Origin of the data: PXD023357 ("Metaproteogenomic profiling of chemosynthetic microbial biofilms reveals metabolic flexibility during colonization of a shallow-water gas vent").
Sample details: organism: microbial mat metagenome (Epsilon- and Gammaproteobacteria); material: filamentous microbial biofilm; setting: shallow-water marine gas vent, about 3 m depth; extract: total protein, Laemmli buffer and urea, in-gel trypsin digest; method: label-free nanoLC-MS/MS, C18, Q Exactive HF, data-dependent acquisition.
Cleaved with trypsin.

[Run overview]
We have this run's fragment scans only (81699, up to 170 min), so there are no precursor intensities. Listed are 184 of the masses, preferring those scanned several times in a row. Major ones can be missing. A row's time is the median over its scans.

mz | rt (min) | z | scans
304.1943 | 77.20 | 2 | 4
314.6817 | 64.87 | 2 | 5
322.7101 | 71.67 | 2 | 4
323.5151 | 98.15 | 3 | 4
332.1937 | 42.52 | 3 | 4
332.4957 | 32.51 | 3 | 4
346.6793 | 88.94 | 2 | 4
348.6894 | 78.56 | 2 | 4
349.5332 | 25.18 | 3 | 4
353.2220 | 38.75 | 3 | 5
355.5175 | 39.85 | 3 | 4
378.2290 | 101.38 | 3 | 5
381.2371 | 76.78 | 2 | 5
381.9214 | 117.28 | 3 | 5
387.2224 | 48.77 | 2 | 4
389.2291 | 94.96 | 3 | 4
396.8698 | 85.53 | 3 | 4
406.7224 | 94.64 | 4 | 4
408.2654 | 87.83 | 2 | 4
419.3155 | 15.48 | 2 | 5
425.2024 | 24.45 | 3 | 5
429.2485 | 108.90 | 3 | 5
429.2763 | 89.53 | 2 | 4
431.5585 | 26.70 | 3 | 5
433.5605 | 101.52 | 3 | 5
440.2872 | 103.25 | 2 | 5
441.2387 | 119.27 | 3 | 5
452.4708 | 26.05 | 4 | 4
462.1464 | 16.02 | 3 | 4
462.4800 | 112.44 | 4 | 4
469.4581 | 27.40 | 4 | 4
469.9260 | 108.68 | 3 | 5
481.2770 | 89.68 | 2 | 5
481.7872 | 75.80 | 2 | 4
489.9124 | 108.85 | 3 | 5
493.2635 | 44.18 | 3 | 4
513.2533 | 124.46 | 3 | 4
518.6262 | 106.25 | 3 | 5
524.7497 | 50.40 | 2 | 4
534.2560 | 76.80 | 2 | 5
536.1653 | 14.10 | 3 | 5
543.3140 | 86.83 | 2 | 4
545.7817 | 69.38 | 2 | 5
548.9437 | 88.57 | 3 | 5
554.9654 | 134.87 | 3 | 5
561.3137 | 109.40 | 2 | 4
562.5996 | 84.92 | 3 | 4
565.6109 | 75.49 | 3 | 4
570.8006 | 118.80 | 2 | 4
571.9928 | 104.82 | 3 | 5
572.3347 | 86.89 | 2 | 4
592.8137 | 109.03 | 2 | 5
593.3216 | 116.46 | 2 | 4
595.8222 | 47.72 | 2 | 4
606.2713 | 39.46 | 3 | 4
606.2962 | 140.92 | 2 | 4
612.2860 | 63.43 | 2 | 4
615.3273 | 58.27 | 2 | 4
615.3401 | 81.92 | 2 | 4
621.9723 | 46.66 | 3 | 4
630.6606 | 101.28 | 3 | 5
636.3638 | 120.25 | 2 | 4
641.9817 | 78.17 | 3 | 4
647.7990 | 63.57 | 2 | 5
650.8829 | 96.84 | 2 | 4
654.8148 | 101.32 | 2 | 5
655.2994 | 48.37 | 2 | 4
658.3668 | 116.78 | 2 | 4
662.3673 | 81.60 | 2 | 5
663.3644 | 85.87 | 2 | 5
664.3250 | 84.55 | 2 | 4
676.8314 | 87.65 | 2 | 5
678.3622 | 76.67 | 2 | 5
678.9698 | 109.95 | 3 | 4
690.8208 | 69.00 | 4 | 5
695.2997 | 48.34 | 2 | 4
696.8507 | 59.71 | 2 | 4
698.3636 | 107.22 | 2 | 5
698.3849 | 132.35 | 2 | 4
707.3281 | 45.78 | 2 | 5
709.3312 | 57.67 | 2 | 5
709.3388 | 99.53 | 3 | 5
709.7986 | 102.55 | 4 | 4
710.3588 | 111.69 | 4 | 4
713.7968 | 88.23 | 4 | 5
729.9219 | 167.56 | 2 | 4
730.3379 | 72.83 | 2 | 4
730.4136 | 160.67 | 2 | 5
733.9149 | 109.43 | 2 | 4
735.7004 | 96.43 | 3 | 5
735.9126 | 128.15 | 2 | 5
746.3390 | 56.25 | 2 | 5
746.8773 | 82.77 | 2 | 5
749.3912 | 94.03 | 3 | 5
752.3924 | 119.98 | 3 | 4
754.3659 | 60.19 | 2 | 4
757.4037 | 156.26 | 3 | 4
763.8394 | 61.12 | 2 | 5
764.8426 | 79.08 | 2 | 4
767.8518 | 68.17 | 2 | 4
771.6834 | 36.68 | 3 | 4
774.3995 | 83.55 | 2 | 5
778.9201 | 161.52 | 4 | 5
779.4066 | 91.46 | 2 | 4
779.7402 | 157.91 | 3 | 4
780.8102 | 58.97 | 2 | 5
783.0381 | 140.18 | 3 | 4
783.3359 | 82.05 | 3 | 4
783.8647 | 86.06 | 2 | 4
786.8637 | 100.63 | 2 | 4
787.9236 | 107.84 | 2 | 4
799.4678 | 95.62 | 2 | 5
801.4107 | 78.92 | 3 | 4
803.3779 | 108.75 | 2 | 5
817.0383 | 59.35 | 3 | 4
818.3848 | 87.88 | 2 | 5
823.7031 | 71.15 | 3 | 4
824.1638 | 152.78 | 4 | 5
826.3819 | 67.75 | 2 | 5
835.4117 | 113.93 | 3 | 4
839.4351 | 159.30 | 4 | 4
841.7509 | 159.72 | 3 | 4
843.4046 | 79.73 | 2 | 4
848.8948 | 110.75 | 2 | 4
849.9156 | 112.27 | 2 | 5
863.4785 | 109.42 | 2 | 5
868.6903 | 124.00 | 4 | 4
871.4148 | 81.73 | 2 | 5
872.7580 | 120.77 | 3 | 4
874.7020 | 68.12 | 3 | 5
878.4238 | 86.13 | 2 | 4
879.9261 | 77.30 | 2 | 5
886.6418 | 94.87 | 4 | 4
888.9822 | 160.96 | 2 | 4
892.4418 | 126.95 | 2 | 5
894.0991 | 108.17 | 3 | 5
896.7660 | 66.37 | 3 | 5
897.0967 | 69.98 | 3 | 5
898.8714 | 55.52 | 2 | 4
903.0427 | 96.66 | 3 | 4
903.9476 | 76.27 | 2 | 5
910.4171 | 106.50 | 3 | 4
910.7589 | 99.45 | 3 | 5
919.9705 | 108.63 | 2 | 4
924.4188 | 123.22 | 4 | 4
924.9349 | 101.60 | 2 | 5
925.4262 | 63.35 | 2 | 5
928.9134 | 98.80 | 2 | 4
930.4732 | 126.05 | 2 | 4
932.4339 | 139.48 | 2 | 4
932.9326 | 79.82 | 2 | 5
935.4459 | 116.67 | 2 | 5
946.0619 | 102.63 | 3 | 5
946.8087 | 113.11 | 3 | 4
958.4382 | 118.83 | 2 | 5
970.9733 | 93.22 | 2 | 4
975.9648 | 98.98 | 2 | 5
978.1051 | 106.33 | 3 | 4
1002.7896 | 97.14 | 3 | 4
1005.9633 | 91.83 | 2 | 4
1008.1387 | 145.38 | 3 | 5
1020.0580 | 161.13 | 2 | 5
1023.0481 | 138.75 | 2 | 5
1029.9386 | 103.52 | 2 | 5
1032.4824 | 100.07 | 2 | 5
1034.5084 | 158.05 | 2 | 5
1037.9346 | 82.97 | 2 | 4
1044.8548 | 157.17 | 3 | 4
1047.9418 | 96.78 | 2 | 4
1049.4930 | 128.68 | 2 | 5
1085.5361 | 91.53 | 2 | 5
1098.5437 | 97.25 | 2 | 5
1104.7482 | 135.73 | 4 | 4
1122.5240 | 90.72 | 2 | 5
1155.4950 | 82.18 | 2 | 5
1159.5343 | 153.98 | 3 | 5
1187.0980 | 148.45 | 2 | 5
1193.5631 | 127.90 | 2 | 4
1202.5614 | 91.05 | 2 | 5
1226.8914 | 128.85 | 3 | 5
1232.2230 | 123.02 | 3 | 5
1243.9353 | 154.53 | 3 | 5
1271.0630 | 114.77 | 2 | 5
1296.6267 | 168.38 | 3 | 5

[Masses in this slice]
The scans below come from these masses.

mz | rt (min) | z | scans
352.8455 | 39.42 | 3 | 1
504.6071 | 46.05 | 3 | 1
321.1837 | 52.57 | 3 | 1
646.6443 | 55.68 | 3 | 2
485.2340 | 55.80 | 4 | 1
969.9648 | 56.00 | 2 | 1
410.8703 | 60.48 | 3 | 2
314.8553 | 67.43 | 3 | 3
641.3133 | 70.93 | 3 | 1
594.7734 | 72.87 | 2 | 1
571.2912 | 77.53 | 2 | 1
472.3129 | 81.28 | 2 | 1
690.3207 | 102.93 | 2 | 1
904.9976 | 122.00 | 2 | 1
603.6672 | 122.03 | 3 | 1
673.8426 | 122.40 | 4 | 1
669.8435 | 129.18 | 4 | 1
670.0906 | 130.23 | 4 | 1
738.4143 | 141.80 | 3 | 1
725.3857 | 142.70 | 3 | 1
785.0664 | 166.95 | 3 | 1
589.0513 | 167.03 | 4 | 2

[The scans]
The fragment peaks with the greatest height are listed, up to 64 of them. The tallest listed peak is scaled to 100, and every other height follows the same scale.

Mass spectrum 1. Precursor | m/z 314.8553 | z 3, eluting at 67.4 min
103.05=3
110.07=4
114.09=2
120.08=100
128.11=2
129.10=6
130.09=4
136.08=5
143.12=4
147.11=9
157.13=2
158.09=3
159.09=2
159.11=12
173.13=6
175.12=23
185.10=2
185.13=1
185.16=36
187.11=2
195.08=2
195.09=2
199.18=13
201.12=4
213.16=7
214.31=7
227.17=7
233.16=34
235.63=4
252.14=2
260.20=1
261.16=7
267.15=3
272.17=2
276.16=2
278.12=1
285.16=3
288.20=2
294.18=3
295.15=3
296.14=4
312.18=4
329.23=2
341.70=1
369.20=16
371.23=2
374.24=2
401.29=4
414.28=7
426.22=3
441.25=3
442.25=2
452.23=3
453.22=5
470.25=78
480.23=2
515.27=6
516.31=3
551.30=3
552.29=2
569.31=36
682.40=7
Likeliest peptide: FILVTGHR - 99%
Marked peaks: 175.12 -> y1, 312.18 -> y2, 369.20 -> y3, 185.10 -> y3^2, 470.25 -> y4, 235.63 -> y4^2, 569.31 -> y5, 285.16 -> y5^2, 682.40 -> y6, 341.70 -> y6^2, 261.16 -> b2, 374.24 -> b3, 158.09 -> y1-NH3, 295.15 -> y2-NH3, 452.23 -> y4-H2O, 453.22 -> y4-NH3, 551.30 -> y5-H2O, 552.29 -> y5-NH3, 276.16 -> y5-H2O^2, 233.16 -> a2, 173.13 -> int(VT-CO), 185.16 -> int(LV-CO), 195.09 -> int(GH), 199.18 -> int(IL-CO), 201.12 -> int(VT), 213.16 -> int(LV), 227.17 -> int(IL), 278.12 -> int(TGH-H2O), 296.14 -> int(TGH), 371.23 -> int(LVTG), 110.07 -> imm H, 120.08 -> imm F

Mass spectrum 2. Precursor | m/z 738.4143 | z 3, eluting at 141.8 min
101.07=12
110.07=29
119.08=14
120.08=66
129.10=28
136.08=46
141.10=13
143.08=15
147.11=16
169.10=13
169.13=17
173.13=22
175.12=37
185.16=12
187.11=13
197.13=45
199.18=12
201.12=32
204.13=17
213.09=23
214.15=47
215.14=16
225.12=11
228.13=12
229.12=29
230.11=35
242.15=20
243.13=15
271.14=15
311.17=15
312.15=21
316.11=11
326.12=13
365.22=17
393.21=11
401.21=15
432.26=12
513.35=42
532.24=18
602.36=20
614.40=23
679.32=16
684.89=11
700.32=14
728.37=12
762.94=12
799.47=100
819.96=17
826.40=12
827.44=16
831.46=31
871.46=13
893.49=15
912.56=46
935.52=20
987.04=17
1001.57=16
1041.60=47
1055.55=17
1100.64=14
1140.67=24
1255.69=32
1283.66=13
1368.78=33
Likeliest peptide: QLSVFNGVLDVEINATPIKR - 99%
Marked peaks: 175.12 -> y1, 513.35 -> y4, 614.40 -> y5, 799.47 -> y7, 912.56 -> y8, 1041.60 -> y9, 1140.67 -> y10, 1255.69 -> y11, 1368.78 -> y12, 684.89 -> y12^2, 762.94 -> y14^2, 819.96 -> y15^2, 893.49 -> y16^2, 242.15 -> b2, 225.12 -> b2-NH3, 311.17 -> b3-H2O, 312.15 -> b3-NH3, 728.37 -> b7-H2O, 827.44 -> b8-H2O, 1055.55 -> b10-H2O, 1283.66 -> b12-H2O, 101.07 -> a1, 214.15 -> a2, 169.10 -> int(SV-H2O), 173.13 -> int(LS-CO), 187.11 -> int(SV), 201.12 -> int(LS), 215.14 -> int(EI-CO), 228.13 -> int(IN), 229.12 -> int(LD), 243.13 -> int(EI), 271.14 -> int(NGV), 120.08 -> imm F

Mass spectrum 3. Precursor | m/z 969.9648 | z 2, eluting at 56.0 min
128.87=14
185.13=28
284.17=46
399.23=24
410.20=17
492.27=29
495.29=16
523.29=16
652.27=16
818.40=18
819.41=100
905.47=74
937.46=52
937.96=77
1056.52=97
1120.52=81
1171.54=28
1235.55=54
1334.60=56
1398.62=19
Likeliest peptide: LAGQGLYDGPM[Oxidation]PTEAHHK selected as M+1 - 90%
Marked peaks: 284.17 -> y2, 492.27 -> y4, 819.41 -> y7, 1120.52 -> y10, 1235.55 -> y11, 1398.62 -> y12, 185.13 -> b2, 818.40 -> b8, 1056.52 -> y10-CH4SO, 410.20 -> b5-NH3, 523.29 -> b6-NH3, 937.46 -> parent-CH4SO^2, 937.96 -> parent-CH4SO^2 M+1

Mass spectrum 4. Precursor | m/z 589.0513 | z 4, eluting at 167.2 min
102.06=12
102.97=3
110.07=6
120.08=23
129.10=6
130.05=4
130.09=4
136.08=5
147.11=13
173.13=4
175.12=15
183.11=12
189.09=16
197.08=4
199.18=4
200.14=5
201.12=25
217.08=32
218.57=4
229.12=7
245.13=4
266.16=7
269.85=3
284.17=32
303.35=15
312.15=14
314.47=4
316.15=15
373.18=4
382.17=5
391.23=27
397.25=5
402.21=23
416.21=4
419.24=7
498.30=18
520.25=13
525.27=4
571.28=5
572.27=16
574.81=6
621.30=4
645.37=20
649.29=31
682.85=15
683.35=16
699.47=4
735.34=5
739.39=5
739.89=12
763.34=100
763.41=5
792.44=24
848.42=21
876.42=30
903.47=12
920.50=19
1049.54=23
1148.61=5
Likeliest peptide: TRDFENILSEVEQFFTIHK - 99%
Marked peaks: 147.11 -> y1, 284.17 -> y2, 397.25 -> y3, 498.30 -> y4, 645.37 -> y5, 792.44 -> y6, 920.50 -> y7, 1049.54 -> y8, 525.27 -> y8^2, 1148.61 -> y9, 574.81 -> y9^2, 682.85 -> y11^2, 739.39 -> y12^2, 373.18 -> b3, 520.25 -> b4, 649.29 -> b5, 763.34 -> b6, 382.17 -> b6^2, 876.42 -> b7, 129.10 -> y1-H2O, 130.09 -> y1-NH3, 266.16 -> y2-H2O, 903.47 -> y7-NH3, 621.30 -> a5, 735.34 -> a6, 848.42 -> a7, 173.13 -> int(LS-CO), 183.11 -> int(LS-H2O), 189.09 -> int(SE-CO), 201.12 -> int(LS), 217.08 -> int(SE), 229.12 -> int(EV), 316.15 -> int(SEV), 102.06 -> imm E, 110.07 -> imm H, 120.08 -> imm F, 683.35 -> y11^2 M+1

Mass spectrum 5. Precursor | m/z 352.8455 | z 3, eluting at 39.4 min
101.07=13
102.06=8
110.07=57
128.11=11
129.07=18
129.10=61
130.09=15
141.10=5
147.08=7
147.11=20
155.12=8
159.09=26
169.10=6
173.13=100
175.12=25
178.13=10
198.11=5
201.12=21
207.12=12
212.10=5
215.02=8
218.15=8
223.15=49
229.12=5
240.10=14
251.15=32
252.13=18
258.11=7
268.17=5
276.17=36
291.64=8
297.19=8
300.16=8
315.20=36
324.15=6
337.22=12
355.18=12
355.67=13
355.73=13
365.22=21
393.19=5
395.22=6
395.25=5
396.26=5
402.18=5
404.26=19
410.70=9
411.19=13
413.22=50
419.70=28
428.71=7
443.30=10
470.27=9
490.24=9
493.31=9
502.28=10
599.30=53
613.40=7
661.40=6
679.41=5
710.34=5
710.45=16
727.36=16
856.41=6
Likeliest peptide: TVEQWHTR - 99%
Marked peaks: 175.12 -> y1, 276.17 -> y2, 413.22 -> y3, 207.12 -> y3^2, 599.30 -> y4, 300.16 -> y4^2, 727.36 -> y5, 856.41 -> y6, 428.71 -> y6^2, 201.12 -> b2, 395.22 -> y3-H2O, 198.11 -> y3-H2O^2, 291.64 -> y4-NH3^2, 710.34 -> y5-NH3, 355.18 -> y5-H2O^2, 355.67 -> y5-NH3^2, 419.70 -> y6-H2O^2, 173.13 -> a2, 229.12 -> int(VE), 240.10 -> int(EQ-H2O), 258.11 -> int(EQ), 324.15 -> int(WH), 101.07 -> imm Q, 102.06 -> imm E, 110.07 -> imm H, 159.09 -> imm W

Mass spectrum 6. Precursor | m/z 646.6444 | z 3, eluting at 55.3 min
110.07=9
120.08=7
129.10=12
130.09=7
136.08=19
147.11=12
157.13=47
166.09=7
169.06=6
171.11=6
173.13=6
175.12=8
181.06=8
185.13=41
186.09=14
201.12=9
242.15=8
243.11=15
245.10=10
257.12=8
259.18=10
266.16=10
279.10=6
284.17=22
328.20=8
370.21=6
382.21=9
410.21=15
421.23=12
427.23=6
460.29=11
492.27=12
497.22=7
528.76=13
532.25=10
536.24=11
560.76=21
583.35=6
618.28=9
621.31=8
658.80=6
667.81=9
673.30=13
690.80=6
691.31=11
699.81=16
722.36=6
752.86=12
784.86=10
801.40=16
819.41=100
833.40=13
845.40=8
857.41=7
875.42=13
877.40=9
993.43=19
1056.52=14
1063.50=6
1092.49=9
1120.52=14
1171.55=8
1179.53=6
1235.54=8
Likeliest peptide: LAGQGLYDGPM[Oxidation]PTEAHHK - 99%
Marked peaks: 147.11 -> y1, 284.17 -> y2, 421.23 -> y3, 492.27 -> y4, 621.31 -> y5, 722.36 -> y6, 819.41 -> y7, 410.21 -> y7^2, 1063.50 -> y9, 532.25 -> y9^2, 1120.52 -> y10, 560.76 -> y10^2, 1235.54 -> y11, 618.28 -> y11^2, 699.81 -> y12^2, 784.86 -> y14^2, 877.40 -> y16^2, 185.13 -> b2, 242.15 -> b3, 370.21 -> b4, 427.23 -> b5, 875.42 -> b9, 129.10 -> y1-H2O, 130.09 -> y1-NH3, 266.16 -> y2-H2O, 801.40 -> y7-H2O, 1056.52 -> y10-CH4SO, 528.76 -> y10-CH4SO^2, 1171.55 -> y11-CH4SO, 667.81 -> y12-CH4SO^2, 690.80 -> y12-H2O^2, 752.86 -> y14-CH4SO^2, 845.40 -> y16-CH4SO^2, 857.41 -> b9-H2O, 157.13 -> a2, 171.11 -> int(GL), 186.09 -> int(GQ), 243.11 -> int(GQG), 245.10 -> int(PM[Oxidation]), 257.12 -> int(AGQ), 279.10 -> int(YD), 536.24 -> int(PTEAH), 673.30 -> int(PTEAHH), 110.07 -> imm H, 136.08 -> imm Y

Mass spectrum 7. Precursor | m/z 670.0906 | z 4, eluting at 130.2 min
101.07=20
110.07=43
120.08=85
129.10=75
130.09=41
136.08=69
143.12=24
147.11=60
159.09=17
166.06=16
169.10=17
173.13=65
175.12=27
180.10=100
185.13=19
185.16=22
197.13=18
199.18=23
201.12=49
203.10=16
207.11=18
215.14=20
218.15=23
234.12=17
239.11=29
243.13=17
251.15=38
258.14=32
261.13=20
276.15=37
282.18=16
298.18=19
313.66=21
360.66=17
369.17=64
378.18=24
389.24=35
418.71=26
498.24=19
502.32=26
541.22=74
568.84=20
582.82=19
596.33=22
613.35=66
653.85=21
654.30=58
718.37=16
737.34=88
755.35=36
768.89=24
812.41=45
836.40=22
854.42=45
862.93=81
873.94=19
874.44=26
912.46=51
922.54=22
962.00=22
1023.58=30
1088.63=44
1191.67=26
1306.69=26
Likeliest peptide: THGMNITVVTSTEN[Deamidated]DKEAFVLLEK - 98%
Marked peaks: 147.11 -> y1, 276.15 -> y2, 389.24 -> y3, 502.32 -> y4, 1191.67 -> y10, 596.33 -> y10^2, 1306.69 -> y11, 653.85 -> y11^2, 718.37 -> y12^2, 768.89 -> y13^2, 812.41 -> y14^2, 862.93 -> y15^2, 912.46 -> y16^2, 962.00 -> y17^2, 239.11 -> b2, 541.22 -> b5, 654.30 -> b6, 755.35 -> b7, 378.18 -> b7^2, 854.42 -> b8, 129.10 -> y1-H2O, 130.09 -> y1-NH3, 258.14 -> y2-H2O, 737.34 -> b7-H2O, 369.17 -> b7-H2O^2, 836.40 -> b8-H2O, 418.71 -> b8-H2O^2, 173.13 -> int(TV-CO), 197.13 -> int(IT-H2O), 201.12 -> int(TV), 215.14 -> int(IT), 243.13 -> int(LE), 110.07 -> imm H, 120.08 -> imm F

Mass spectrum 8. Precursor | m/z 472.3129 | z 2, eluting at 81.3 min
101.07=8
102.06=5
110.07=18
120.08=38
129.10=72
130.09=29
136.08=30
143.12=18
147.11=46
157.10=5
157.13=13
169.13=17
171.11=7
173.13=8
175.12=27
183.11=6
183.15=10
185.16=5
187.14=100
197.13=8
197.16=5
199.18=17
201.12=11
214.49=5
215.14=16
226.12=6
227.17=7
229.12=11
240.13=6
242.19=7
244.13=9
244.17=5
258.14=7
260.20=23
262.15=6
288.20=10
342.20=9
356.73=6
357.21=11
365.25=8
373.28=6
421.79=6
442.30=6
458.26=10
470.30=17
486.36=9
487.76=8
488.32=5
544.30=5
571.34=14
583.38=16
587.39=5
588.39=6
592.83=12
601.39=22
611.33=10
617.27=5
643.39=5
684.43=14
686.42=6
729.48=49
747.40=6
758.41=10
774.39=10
Likeliest peptide: TLKDIILK - 99%
Marked peaks: 147.11 -> y1, 260.20 -> y2, 373.28 -> y3, 486.36 -> y4, 601.39 -> y5, 729.48 -> y6, 365.25 -> y6^2, 421.79 -> y7^2, 215.14 -> b2, 458.26 -> b4, 571.34 -> b5, 684.43 -> b6, 129.10 -> y1-H2O, 130.09 -> y1-NH3, 242.19 -> y2-H2O, 583.38 -> y5-H2O, 356.73 -> y6-NH3^2, 197.13 -> b2-H2O, 187.14 -> a2, 199.18 -> int(II-CO), 201.12 -> int(DI-CO), 227.17 -> int(II), 229.12 -> int(DI), 244.13 -> int(KD), 342.20 -> int(DII), 357.21 -> int(LKD), 470.30 -> int(LKDI)

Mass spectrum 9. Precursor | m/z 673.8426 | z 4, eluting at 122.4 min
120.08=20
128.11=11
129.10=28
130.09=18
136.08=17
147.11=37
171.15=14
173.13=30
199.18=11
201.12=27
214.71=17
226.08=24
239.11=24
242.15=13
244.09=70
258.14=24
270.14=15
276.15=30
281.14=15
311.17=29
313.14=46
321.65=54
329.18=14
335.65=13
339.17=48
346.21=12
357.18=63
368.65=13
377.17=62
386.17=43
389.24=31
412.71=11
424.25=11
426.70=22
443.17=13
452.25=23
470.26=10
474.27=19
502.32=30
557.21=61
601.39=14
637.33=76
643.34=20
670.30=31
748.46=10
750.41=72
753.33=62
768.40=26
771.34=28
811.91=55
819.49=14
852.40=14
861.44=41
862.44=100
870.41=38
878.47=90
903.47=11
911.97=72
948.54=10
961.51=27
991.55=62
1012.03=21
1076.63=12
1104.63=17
Relative to scan 7, this peptide measures about 15.01 Da heavier. Recurring here: that scan's b2, y1, y2, y3 and y4.
Likeliest peptide: THGM[Oxidation]NITVVTSTENDKEAFVLLEK - 99%
Marked peaks: 147.11 -> y1, 276.15 -> y2, 389.24 -> y3, 502.32 -> y4, 601.39 -> y5, 748.46 -> y6, 819.49 -> y7, 948.54 -> y8, 1076.63 -> y9, 768.40 -> y13^2, 811.91 -> y14^2, 862.44 -> y15^2, 911.97 -> y16^2, 961.51 -> y17^2, 1012.03 -> y18^2, 239.11 -> b2, 443.17 -> b4, 557.21 -> b5, 670.30 -> b6, 335.65 -> b6^2, 771.34 -> b7, 386.17 -> b7^2, 870.41 -> b8, 129.10 -> y1-H2O, 130.09 -> y1-NH3, 258.14 -> y2-H2O, 903.47 -> y16-NH3^2, 753.33 -> b7-H2O, 377.17 -> b7-H2O^2, 852.40 -> b8-H2O, 426.70 -> b8-H2O^2, 173.13 -> int(TV-CO), 201.12 -> int(TV), 226.08 -> int(EN-H2O), 244.09 -> int(EN), 311.17 -> int(NIT-H2O), 329.18 -> int(NIT), 120.08 -> imm F

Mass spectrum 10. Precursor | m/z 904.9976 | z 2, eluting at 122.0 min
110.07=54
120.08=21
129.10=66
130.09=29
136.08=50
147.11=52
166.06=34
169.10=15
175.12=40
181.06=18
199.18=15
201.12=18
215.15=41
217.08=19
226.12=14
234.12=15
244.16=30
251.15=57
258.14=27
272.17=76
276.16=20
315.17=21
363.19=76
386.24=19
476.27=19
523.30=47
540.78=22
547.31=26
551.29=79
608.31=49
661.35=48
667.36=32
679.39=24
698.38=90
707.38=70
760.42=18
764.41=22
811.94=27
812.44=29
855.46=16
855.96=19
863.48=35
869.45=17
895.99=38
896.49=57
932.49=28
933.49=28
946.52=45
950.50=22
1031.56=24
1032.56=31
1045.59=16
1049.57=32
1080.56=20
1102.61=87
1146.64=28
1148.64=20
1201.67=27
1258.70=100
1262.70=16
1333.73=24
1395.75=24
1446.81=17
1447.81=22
Likeliest peptide: VSGGLHGVGVSVVNALSKE - 99%
Marked peaks: 276.16 -> y2, 363.19 -> y3, 476.27 -> y4, 547.31 -> y5, 661.35 -> y6, 760.42 -> y7, 946.52 -> y9, 1045.59 -> y10, 523.30 -> y10^2, 1102.61 -> y11, 1201.67 -> y12, 1258.70 -> y13, 1395.75 -> y14, 698.38 -> y14^2, 811.94 -> y17^2, 855.46 -> y18^2, 551.29 -> b6, 608.31 -> b7, 707.38 -> b8, 764.41 -> b9, 863.48 -> b10, 950.50 -> b11, 1049.57 -> b12, 1148.64 -> b13, 1333.73 -> b15, 667.36 -> b15^2, 1446.81 -> b16, 258.14 -> y2-H2O, 169.10 -> b2-H2O, 226.12 -> b3-H2O, 932.49 -> b11-H2O, 1031.56 -> b12-H2O, 679.39 -> a8, 895.99 -> parent-H2O^2, 896.49 -> parent-NH3^2, 201.12 -> int(LS), 251.15 -> int(LH), 315.17 -> int(SGGL), 110.07 -> imm H, 812.44 -> y17^2 M+1, 855.96 -> y18^2 M+1, 933.49 -> b11-H2O M+1, 1032.56 -> b12-H2O M+1, 1447.81 -> b16 M+1

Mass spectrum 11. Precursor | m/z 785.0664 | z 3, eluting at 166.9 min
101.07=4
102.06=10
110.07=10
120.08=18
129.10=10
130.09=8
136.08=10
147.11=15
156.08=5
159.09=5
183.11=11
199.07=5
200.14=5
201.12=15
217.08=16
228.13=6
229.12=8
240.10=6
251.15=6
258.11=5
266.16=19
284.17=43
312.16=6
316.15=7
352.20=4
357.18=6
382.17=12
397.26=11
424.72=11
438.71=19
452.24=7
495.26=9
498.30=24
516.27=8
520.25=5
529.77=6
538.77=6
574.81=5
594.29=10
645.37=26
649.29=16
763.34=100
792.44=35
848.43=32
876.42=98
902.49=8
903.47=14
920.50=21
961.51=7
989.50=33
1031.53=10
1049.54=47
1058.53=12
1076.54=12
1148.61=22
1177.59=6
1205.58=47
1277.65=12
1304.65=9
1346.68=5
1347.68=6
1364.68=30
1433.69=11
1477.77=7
The same neutral mass as scan 4, at another charge and at about the same time. The peaks in common include scan 4's y3, y4, y5, y6, y7, y8, y9 and y9^2.
Likeliest peptide: TRDFENILSEVEQFFTIHK - 98%
Marked peaks: 147.11 -> y1, 284.17 -> y2, 397.26 -> y3, 498.30 -> y4, 645.37 -> y5, 792.44 -> y6, 920.50 -> y7, 1049.54 -> y8, 1148.61 -> y9, 574.81 -> y9^2, 1277.65 -> y10, 1364.68 -> y11, 1477.77 -> y12, 520.25 -> b4, 649.29 -> b5, 763.34 -> b6, 382.17 -> b6^2, 876.42 -> b7, 438.71 -> b7^2, 989.50 -> b8, 495.26 -> b8^2, 1076.54 -> b9, 538.77 -> b9^2, 1205.58 -> b10, 1304.65 -> b11, 1433.69 -> b12, 129.10 -> y1-H2O, 130.09 -> y1-NH3, 266.16 -> y2-H2O, 902.49 -> y7-H2O, 903.47 -> y7-NH3, 452.24 -> y7-NH3^2, 1031.53 -> y8-H2O, 516.27 -> y8-H2O^2, 1346.68 -> y11-H2O, 1058.53 -> b9-H2O, 529.77 -> b9-H2O^2, 594.29 -> b10-H2O^2, 848.43 -> a7, 961.51 -> a8, 1177.59 -> a10, 183.11 -> int(LS-H2O), 199.07 -> int(SE-H2O), 200.14 -> int(NI-CO), 201.12 -> int(LS), 217.08 -> int(SE), 228.13 -> int(NI), 229.12 -> int(EV), 240.10 -> int(EQ-H2O), 251.15 -> int(IH), 258.11 -> int(EQ), 316.15 -> int(SEV), 352.20 -> int(TIH), 357.18 -> int(ENI), 101.07 -> imm Q, 102.06 -> imm E, 110.07 -> imm H, 120.08 -> imm F, 1347.68 -> y11-H2O M+1

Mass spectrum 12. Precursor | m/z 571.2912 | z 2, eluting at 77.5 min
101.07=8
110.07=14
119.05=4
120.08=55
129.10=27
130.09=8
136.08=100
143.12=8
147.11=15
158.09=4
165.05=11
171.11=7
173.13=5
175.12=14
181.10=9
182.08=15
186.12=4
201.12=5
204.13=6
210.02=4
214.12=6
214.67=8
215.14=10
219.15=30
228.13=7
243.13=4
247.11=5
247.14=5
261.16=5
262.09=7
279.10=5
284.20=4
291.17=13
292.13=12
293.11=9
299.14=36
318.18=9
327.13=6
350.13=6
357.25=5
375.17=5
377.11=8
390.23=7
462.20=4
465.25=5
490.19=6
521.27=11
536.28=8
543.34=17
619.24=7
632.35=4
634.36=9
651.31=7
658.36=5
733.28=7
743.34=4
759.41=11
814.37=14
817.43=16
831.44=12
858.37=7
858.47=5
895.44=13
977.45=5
Likeliest peptide: FVNM[Oxidation]IMVSGK - 98%
Marked peaks: 147.11 -> y1, 204.13 -> y2, 291.17 -> y3, 390.23 -> y4, 521.27 -> y5, 634.36 -> y6, 895.44 -> y8, 247.14 -> b2, 129.10 -> y1-H2O, 130.09 -> y1-NH3, 186.12 -> y2-H2O, 831.44 -> y8-CH4SO, 219.15 -> a2, 375.17 -> int(NM[Oxidation]I), 120.08 -> imm F

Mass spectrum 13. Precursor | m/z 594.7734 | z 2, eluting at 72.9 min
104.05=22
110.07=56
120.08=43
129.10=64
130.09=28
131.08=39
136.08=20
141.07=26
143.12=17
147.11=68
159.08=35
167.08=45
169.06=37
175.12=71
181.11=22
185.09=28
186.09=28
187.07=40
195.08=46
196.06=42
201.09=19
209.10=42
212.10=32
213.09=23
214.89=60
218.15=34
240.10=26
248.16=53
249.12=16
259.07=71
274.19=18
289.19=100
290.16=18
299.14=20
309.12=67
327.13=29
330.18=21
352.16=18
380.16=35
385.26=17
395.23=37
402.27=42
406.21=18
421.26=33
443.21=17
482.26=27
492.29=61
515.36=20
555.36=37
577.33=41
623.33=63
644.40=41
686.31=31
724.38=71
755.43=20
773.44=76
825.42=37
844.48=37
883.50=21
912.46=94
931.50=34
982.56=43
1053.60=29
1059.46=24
Likeliest peptide: EM[Oxidation]STTMAFVR - 99%
Marked peaks: 175.12 -> y1, 274.19 -> y2, 421.26 -> y3, 492.29 -> y4, 623.33 -> y5, 724.38 -> y6, 825.42 -> y7, 912.46 -> y8, 213.09 -> b2-CH4SO, 259.07 -> b2-H2O, 104.05 -> imm M, 120.08 -> imm F

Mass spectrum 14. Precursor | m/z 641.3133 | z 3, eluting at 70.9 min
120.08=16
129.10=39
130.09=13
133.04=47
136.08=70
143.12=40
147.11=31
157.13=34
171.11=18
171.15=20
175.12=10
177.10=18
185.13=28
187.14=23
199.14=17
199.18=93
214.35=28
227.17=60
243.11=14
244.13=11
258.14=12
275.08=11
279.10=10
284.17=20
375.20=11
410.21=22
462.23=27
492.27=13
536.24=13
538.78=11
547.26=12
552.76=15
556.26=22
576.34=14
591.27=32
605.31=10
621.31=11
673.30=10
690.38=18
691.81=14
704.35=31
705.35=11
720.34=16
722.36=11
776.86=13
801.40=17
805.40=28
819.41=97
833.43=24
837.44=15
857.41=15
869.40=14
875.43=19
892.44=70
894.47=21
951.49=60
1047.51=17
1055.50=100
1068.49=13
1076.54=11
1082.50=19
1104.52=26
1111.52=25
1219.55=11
Relative to scan 6, the neutral mass is about 15.99 Da lighter. Shared peaks include that scan's b9, y1, y2, y4, y5, y6, y7 and y7^2. Shifted by that mass, divided by the ion's charge: that scan's y9 to 1047.51, y10 to 1104.52, y10^2 to 552.76, y11 to 1219.55, y12^2 to 691.81.
Likeliest peptide: LAGQGLYDGPMPTEAHHK - 99%
Marked peaks: 147.11 -> y1, 284.17 -> y2, 492.27 -> y4, 621.31 -> y5, 722.36 -> y6, 819.41 -> y7, 410.21 -> y7^2, 1047.51 -> y9, 1104.52 -> y10, 552.76 -> y10^2, 1219.55 -> y11, 691.81 -> y12^2, 776.86 -> y14^2, 869.40 -> y16^2, 185.13 -> b2, 875.43 -> b9, 129.10 -> y1-H2O, 130.09 -> y1-NH3, 801.40 -> y7-H2O, 857.41 -> b9-H2O, 157.13 -> a2, 243.11 -> int(GQG), 462.23 -> int(QGLY), 536.24 -> int(PTEAH), 673.30 -> int(PTEAHH), 136.08 -> imm Y

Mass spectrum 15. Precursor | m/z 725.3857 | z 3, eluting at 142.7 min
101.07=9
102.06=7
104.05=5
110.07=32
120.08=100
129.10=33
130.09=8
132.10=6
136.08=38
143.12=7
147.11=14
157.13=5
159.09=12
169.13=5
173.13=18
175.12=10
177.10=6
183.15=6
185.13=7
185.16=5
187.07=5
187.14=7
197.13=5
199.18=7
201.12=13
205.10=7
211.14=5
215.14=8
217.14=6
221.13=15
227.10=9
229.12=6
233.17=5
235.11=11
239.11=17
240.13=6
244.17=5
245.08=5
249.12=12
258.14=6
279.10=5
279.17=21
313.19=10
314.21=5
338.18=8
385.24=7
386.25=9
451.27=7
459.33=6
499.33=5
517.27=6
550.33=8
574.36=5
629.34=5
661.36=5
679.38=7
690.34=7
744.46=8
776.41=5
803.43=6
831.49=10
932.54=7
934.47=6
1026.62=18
Likeliest peptide: HTVIVEKEDIEKEMLTFL - 90%
Marked peaks: 132.10 -> y1, 279.17 -> y2, 239.11 -> b2, 338.18 -> b3, 451.27 -> b4, 550.33 -> b5, 679.38 -> b6, 661.36 -> b6-H2O, 517.27 -> b9-H2O^2, 314.21 -> int(TVI), 102.06 -> imm E, 104.05 -> imm M, 110.07 -> imm H, 120.08 -> imm F

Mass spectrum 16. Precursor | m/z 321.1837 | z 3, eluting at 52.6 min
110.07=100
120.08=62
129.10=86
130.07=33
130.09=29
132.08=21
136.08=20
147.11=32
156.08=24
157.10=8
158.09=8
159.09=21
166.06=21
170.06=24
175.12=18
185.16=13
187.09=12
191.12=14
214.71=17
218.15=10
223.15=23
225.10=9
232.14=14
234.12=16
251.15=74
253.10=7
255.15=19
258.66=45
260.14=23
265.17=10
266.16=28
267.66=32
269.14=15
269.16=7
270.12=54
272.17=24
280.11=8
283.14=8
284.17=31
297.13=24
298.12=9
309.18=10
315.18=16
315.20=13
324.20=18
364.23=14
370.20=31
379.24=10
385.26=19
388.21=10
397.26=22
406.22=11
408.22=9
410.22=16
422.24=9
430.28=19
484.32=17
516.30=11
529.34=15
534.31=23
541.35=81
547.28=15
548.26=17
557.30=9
Likeliest peptide: QWIHLHK - 99%
Marked peaks: 147.11 -> y1, 284.17 -> y2, 397.26 -> y3, 534.31 -> y4, 267.66 -> y4^2, 324.20 -> y5^2, 408.22 -> b6^2, 129.10 -> y1-H2O, 130.09 -> y1-NH3, 266.16 -> y2-H2O, 379.24 -> y3-H2O, 516.30 -> y4-H2O, 297.13 -> b2-H2O, 298.12 -> b2-NH3, 410.22 -> b3-H2O, 547.28 -> b4-H2O, 548.26 -> b4-NH3, 315.18 -> parent-H2O^3, 364.23 -> int(IHL), 388.21 -> int(HLH), 110.07 -> imm H, 159.09 -> imm W

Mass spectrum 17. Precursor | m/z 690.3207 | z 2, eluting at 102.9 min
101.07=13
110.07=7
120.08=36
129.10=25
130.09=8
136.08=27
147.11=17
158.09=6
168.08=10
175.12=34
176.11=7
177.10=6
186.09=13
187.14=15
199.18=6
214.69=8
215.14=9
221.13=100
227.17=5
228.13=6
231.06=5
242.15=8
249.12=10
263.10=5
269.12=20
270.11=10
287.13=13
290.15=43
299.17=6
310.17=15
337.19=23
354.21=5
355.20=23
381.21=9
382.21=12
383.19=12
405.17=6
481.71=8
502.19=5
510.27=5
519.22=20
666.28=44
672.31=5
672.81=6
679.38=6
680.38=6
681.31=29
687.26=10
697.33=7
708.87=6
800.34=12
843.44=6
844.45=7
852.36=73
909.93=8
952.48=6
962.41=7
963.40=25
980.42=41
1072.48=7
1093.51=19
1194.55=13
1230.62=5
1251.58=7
Likeliest peptide: QGTIQWFNDDR - 99%
Marked peaks: 175.12 -> y1, 290.15 -> y2, 405.17 -> y3, 519.22 -> y4, 666.28 -> y5, 852.36 -> y6, 980.42 -> y7, 1093.51 -> y8, 1194.55 -> y9, 1251.58 -> y10, 186.09 -> b2, 287.13 -> b3, 502.19 -> y4-NH3, 962.41 -> y7-H2O, 963.40 -> y7-NH3, 481.71 -> y7-H2O^2, 168.08 -> b2-H2O, 269.12 -> b3-H2O, 270.11 -> b3-NH3, 382.21 -> b4-H2O, 383.19 -> b4-NH3, 510.27 -> b5-H2O, 697.33 -> b6-NH3, 1072.48 -> b9-H2O, 101.07 -> a1, 158.09 -> a2, 681.31 -> parent-H2O^2, 187.14 -> int(TI-CO), 215.14 -> int(TI), 231.06 -> int(DD), 242.15 -> int(IQ), 120.08 -> imm F

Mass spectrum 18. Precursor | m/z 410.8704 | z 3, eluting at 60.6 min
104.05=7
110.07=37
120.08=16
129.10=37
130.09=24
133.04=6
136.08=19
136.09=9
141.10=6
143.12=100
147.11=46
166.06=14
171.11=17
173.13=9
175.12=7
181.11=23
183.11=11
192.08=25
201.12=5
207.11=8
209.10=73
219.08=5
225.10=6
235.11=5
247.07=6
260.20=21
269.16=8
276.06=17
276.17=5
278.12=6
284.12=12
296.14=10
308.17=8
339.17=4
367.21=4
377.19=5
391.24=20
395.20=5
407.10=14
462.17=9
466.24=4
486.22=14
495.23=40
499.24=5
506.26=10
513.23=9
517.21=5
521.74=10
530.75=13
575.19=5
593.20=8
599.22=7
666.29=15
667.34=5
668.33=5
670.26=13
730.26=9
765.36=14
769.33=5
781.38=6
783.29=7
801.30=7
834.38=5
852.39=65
Likeliest peptide: AVAHSVC[Carbamidomethyl]DMIK - 99%
Marked peaks: 147.11 -> y1, 260.20 -> y2, 391.24 -> y3, 506.26 -> y4, 666.29 -> y5, 765.36 -> y6, 852.39 -> y7, 495.23 -> y8^2, 530.75 -> y9^2, 171.11 -> b2, 466.24 -> b5, 129.10 -> y1-H2O, 130.09 -> y1-NH3, 834.38 -> y7-H2O, 486.22 -> y8-H2O^2, 521.74 -> y9-H2O^2, 143.12 -> a2, 181.11 -> int(AH-CO), 209.10 -> int(AH), 219.08 -> int(DM-CO), 225.10 -> int(HS), 247.07 -> int(DM), 276.06 -> int(C[Carbamidomethyl]D), 278.12 -> int(AHS-H2O), 296.14 -> int(AHS), 308.17 -> int(VAH), 395.20 -> int(VAHS), 407.10 -> int(C[Carbamidomethyl]DM), 462.17 -> int(SVC[Carbamidomethyl]D), 104.05 -> imm M, 110.07 -> imm H, 133.04 -> imm C(cam)

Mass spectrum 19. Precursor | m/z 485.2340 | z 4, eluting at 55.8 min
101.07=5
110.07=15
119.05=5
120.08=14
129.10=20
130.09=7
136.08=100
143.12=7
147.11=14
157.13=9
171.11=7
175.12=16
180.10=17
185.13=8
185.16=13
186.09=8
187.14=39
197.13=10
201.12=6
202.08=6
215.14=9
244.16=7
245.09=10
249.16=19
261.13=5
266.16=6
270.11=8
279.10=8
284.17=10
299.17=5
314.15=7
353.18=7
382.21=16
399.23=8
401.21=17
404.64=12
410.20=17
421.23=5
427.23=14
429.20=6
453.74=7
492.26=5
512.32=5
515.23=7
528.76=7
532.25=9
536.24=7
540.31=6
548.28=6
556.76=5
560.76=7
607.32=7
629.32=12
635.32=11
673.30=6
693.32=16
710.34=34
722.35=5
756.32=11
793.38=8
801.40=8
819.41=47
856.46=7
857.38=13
Same neutral mass as scan 6, at another charge and at about the same time. Shared peaks include that scan's y2, y3, y4, y6, y7, y7^2, y9^2 and y10^2.
Likeliest peptide: LAGQGLYDGPM[Oxidation]PTEAHHK - 99%
Marked peaks: 147.11 -> y1, 284.17 -> y2, 421.23 -> y3, 492.26 -> y4, 722.35 -> y6, 819.41 -> y7, 410.20 -> y7^2, 532.25 -> y9^2, 560.76 -> y10^2, 185.13 -> b2, 427.23 -> b5, 540.31 -> b6, 129.10 -> y1-H2O, 130.09 -> y1-NH3, 266.16 -> y2-H2O, 801.40 -> y7-H2O, 528.76 -> y10-CH4SO^2, 353.18 -> b4-NH3, 157.13 -> a2, 399.23 -> a5, 512.32 -> a6, 270.11 -> int(DGP), 299.17 -> int(QGL), 314.15 -> int(AGQG), 536.24 -> int(PTEAH), 673.30 -> int(PTEAHH), 101.07 -> imm Q, 110.07 -> imm H, 136.08 -> imm Y

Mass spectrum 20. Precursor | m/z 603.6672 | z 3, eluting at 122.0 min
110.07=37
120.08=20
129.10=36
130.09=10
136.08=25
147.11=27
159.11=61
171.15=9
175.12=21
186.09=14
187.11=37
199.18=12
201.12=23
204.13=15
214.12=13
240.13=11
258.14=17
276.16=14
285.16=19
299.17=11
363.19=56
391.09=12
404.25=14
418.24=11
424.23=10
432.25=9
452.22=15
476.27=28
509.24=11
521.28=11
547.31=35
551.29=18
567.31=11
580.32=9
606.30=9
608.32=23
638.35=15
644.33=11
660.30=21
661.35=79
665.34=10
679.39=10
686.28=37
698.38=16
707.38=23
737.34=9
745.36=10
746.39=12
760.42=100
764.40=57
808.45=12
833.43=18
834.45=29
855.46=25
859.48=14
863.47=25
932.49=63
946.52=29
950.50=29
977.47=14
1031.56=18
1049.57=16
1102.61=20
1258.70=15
Same neutral mass as scan 10, in a different charge state and at about the same time. The peaks in common include that scan's y5, y6, y7, y9, y11, y13, y14^2 and y18^2.
Likeliest peptide: VSGGLHGVGVSVVNALSKE - 99%
Marked peaks: 276.16 -> y2, 363.19 -> y3, 476.27 -> y4, 547.31 -> y5, 661.35 -> y6, 760.42 -> y7, 859.48 -> y8, 946.52 -> y9, 1102.61 -> y11, 1258.70 -> y13, 698.38 -> y14^2, 855.46 -> y18^2, 187.11 -> b2, 551.29 -> b6, 608.32 -> b7, 707.38 -> b8, 764.40 -> b9, 863.47 -> b10, 950.50 -> b11, 1049.57 -> b12, 258.14 -> y2-H2O, 644.33 -> y6-NH3, 746.39 -> b9-H2O, 932.49 -> b11-H2O, 1031.56 -> b12-H2O, 159.11 -> a2, 580.32 -> a7, 679.39 -> a8, 186.09 -> int(NA), 201.12 -> int(LS), 214.12 -> int(VN), 285.16 -> int(VNA), 299.17 -> int(NAL), 110.07 -> imm H

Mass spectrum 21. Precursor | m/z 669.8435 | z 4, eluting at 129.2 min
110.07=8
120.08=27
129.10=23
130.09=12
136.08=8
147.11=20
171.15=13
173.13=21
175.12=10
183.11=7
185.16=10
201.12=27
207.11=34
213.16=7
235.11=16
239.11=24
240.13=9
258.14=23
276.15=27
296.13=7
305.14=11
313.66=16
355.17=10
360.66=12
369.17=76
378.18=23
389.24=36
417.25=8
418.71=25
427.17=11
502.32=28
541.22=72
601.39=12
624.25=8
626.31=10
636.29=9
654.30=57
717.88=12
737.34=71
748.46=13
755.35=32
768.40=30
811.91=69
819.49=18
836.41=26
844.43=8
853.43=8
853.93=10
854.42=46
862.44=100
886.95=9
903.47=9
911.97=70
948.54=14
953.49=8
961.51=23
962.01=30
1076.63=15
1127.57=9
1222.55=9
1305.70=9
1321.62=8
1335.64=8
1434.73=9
Against scan 7, this peptide measures about 0.99 Da lighter. Recurring here: that scan's b6, b7, b7^2, b8, y1, y2, y3 and y4. Moved by the same mass, divided by the ion's charge: that scan's y11 to 1305.70, y12^2 to 717.88, y13^2 to 768.40, y14^2 to 811.91, y15^2 to 862.44.
Likeliest peptide: THGMNITVVTSTENDKEAFVLLEK - 99%
Marked peaks: 147.11 -> y1, 276.15 -> y2, 389.24 -> y3, 502.32 -> y4, 601.39 -> y5, 748.46 -> y6, 819.49 -> y7, 948.54 -> y8, 1076.63 -> y9, 1305.70 -> y11, 717.88 -> y12^2, 768.40 -> y13^2, 811.91 -> y14^2, 862.44 -> y15^2, 911.97 -> y16^2, 961.51 -> y17^2, 239.11 -> b2, 296.13 -> b3, 427.17 -> b4, 541.22 -> b5, 654.30 -> b6, 755.35 -> b7, 378.18 -> b7^2, 854.42 -> b8, 953.49 -> b9, 129.10 -> y1-H2O, 130.09 -> y1-NH3, 258.14 -> y2-H2O, 853.43 -> y15-H2O^2, 853.93 -> y15-NH3^2, 903.47 -> y16-NH3^2, 636.29 -> b6-H2O, 737.34 -> b7-H2O, 369.17 -> b7-H2O^2, 836.41 -> b8-H2O, 418.71 -> b8-H2O^2, 626.31 -> a6, 173.13 -> int(TV-CO), 183.11 -> int(TV-H2O), 185.16 -> int(VL-CO), 201.12 -> int(TV), 213.16 -> int(VL), 110.07 -> imm H, 120.08 -> imm F, 962.01 -> y17^2 M+1

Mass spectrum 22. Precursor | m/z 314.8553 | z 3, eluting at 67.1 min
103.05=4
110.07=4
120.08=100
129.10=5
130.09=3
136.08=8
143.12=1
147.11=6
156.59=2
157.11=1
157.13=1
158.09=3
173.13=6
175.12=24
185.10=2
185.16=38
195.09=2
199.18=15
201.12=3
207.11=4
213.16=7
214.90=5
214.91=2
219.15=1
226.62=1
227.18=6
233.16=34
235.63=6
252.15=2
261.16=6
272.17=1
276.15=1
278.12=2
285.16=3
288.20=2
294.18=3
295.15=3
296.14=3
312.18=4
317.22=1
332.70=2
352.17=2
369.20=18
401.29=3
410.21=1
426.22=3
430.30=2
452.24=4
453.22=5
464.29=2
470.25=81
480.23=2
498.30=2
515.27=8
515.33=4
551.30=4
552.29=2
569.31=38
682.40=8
Same precursor as scan 1 and at about the same time. Recurring here: that scan's y2, y3, y3^2, y4, y4^2, y5, y5^2 and y6.
Likeliest peptide: FILVTGHR - 99%
Marked peaks: 175.12 -> y1, 312.18 -> y2, 156.59 -> y2^2, 369.20 -> y3, 185.10 -> y3^2, 470.25 -> y4, 235.63 -> y4^2, 569.31 -> y5, 285.16 -> y5^2, 682.40 -> y6, 261.16 -> b2, 157.11 -> y1-H2O, 158.09 -> y1-NH3, 295.15 -> y2-NH3, 352.17 -> y3-NH3, 452.24 -> y4-H2O, 453.22 -> y4-NH3, 226.62 -> y4-H2O^2, 551.30 -> y5-H2O, 552.29 -> y5-NH3, 276.15 -> y5-H2O^2, 332.70 -> y6-H2O^2, 233.16 -> a2, 173.13 -> int(VT-CO), 185.16 -> int(LV-CO), 195.09 -> int(GH), 199.18 -> int(IL-CO), 201.12 -> int(VT), 213.16 -> int(LV), 227.18 -> int(IL), 278.12 -> int(TGH-H2O), 296.14 -> int(TGH), 110.07 -> imm H, 120.08 -> imm F

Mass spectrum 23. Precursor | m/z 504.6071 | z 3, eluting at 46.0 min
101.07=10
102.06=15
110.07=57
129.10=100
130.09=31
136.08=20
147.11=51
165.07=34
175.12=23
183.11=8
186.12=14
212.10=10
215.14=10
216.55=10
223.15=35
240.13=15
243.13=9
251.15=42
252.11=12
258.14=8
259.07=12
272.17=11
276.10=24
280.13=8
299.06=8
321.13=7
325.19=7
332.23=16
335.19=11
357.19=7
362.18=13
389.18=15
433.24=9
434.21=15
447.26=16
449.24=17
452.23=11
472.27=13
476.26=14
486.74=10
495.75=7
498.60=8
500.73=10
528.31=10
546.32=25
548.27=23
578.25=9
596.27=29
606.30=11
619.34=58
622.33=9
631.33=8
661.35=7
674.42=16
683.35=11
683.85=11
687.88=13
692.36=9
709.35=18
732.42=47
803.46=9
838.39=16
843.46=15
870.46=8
Likeliest peptide: HLESELEKVDGKK - 99%
Marked peaks: 147.11 -> y1, 332.23 -> y3, 447.26 -> y4, 546.32 -> y5, 674.42 -> y6, 803.46 -> y7, 631.33 -> y11^2, 687.88 -> y12^2, 251.15 -> b2, 596.27 -> b5, 709.35 -> b6, 838.39 -> b7, 683.35 -> b12^2, 129.10 -> y1-H2O, 130.09 -> y1-NH3, 528.31 -> y5-H2O, 622.33 -> y11-H2O^2, 362.18 -> b3-H2O, 578.25 -> b5-H2O, 223.15 -> a2, 498.60 -> parent-H2O^3, 102.06 -> imm E, 110.07 -> imm H, 683.85 -> b12^2 M+1

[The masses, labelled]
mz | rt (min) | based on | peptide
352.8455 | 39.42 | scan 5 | TVEQWHTR
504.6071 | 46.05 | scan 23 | HLESELEKVDGKK
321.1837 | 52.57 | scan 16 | QWIHLHK
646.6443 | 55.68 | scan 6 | LAGQGLYDGPM[Oxidation]PTEAHHK
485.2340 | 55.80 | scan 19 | LAGQGLYDGPM[Oxidation]PTEAHHK
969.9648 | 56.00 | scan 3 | LAGQGLYDGPM[Oxidation]PTEAHHK selected as M+1
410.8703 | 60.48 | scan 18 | AVAHSVC[Carbamidomethyl]DMIK
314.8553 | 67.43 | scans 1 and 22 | FILVTGHR
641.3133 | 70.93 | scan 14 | LAGQGLYDGPMPTEAHHK
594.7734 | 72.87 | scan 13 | EM[Oxidation]STTMAFVR
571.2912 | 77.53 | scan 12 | FVNM[Oxidation]IMVSGK
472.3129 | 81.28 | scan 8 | TLKDIILK
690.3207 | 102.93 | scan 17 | QGTIQWFNDDR
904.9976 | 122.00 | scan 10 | VSGGLHGVGVSVVNALSKE
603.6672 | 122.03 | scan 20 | VSGGLHGVGVSVVNALSKE
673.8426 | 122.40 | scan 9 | THGM[Oxidation]NITVVTSTENDKEAFVLLEK
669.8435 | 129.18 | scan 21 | THGMNITVVTSTENDKEAFVLLEK
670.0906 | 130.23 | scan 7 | THGMNITVVTSTEN[Deamidated]DKEAFVLLEK
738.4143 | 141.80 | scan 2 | QLSVFNGVLDVEINATPIKR
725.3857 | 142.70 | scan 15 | HTVIVEKEDIEKEMLTFL
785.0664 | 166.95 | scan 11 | TRDFENILSEVEQFFTIHK
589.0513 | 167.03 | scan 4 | TRDFENILSEVEQFFTIHK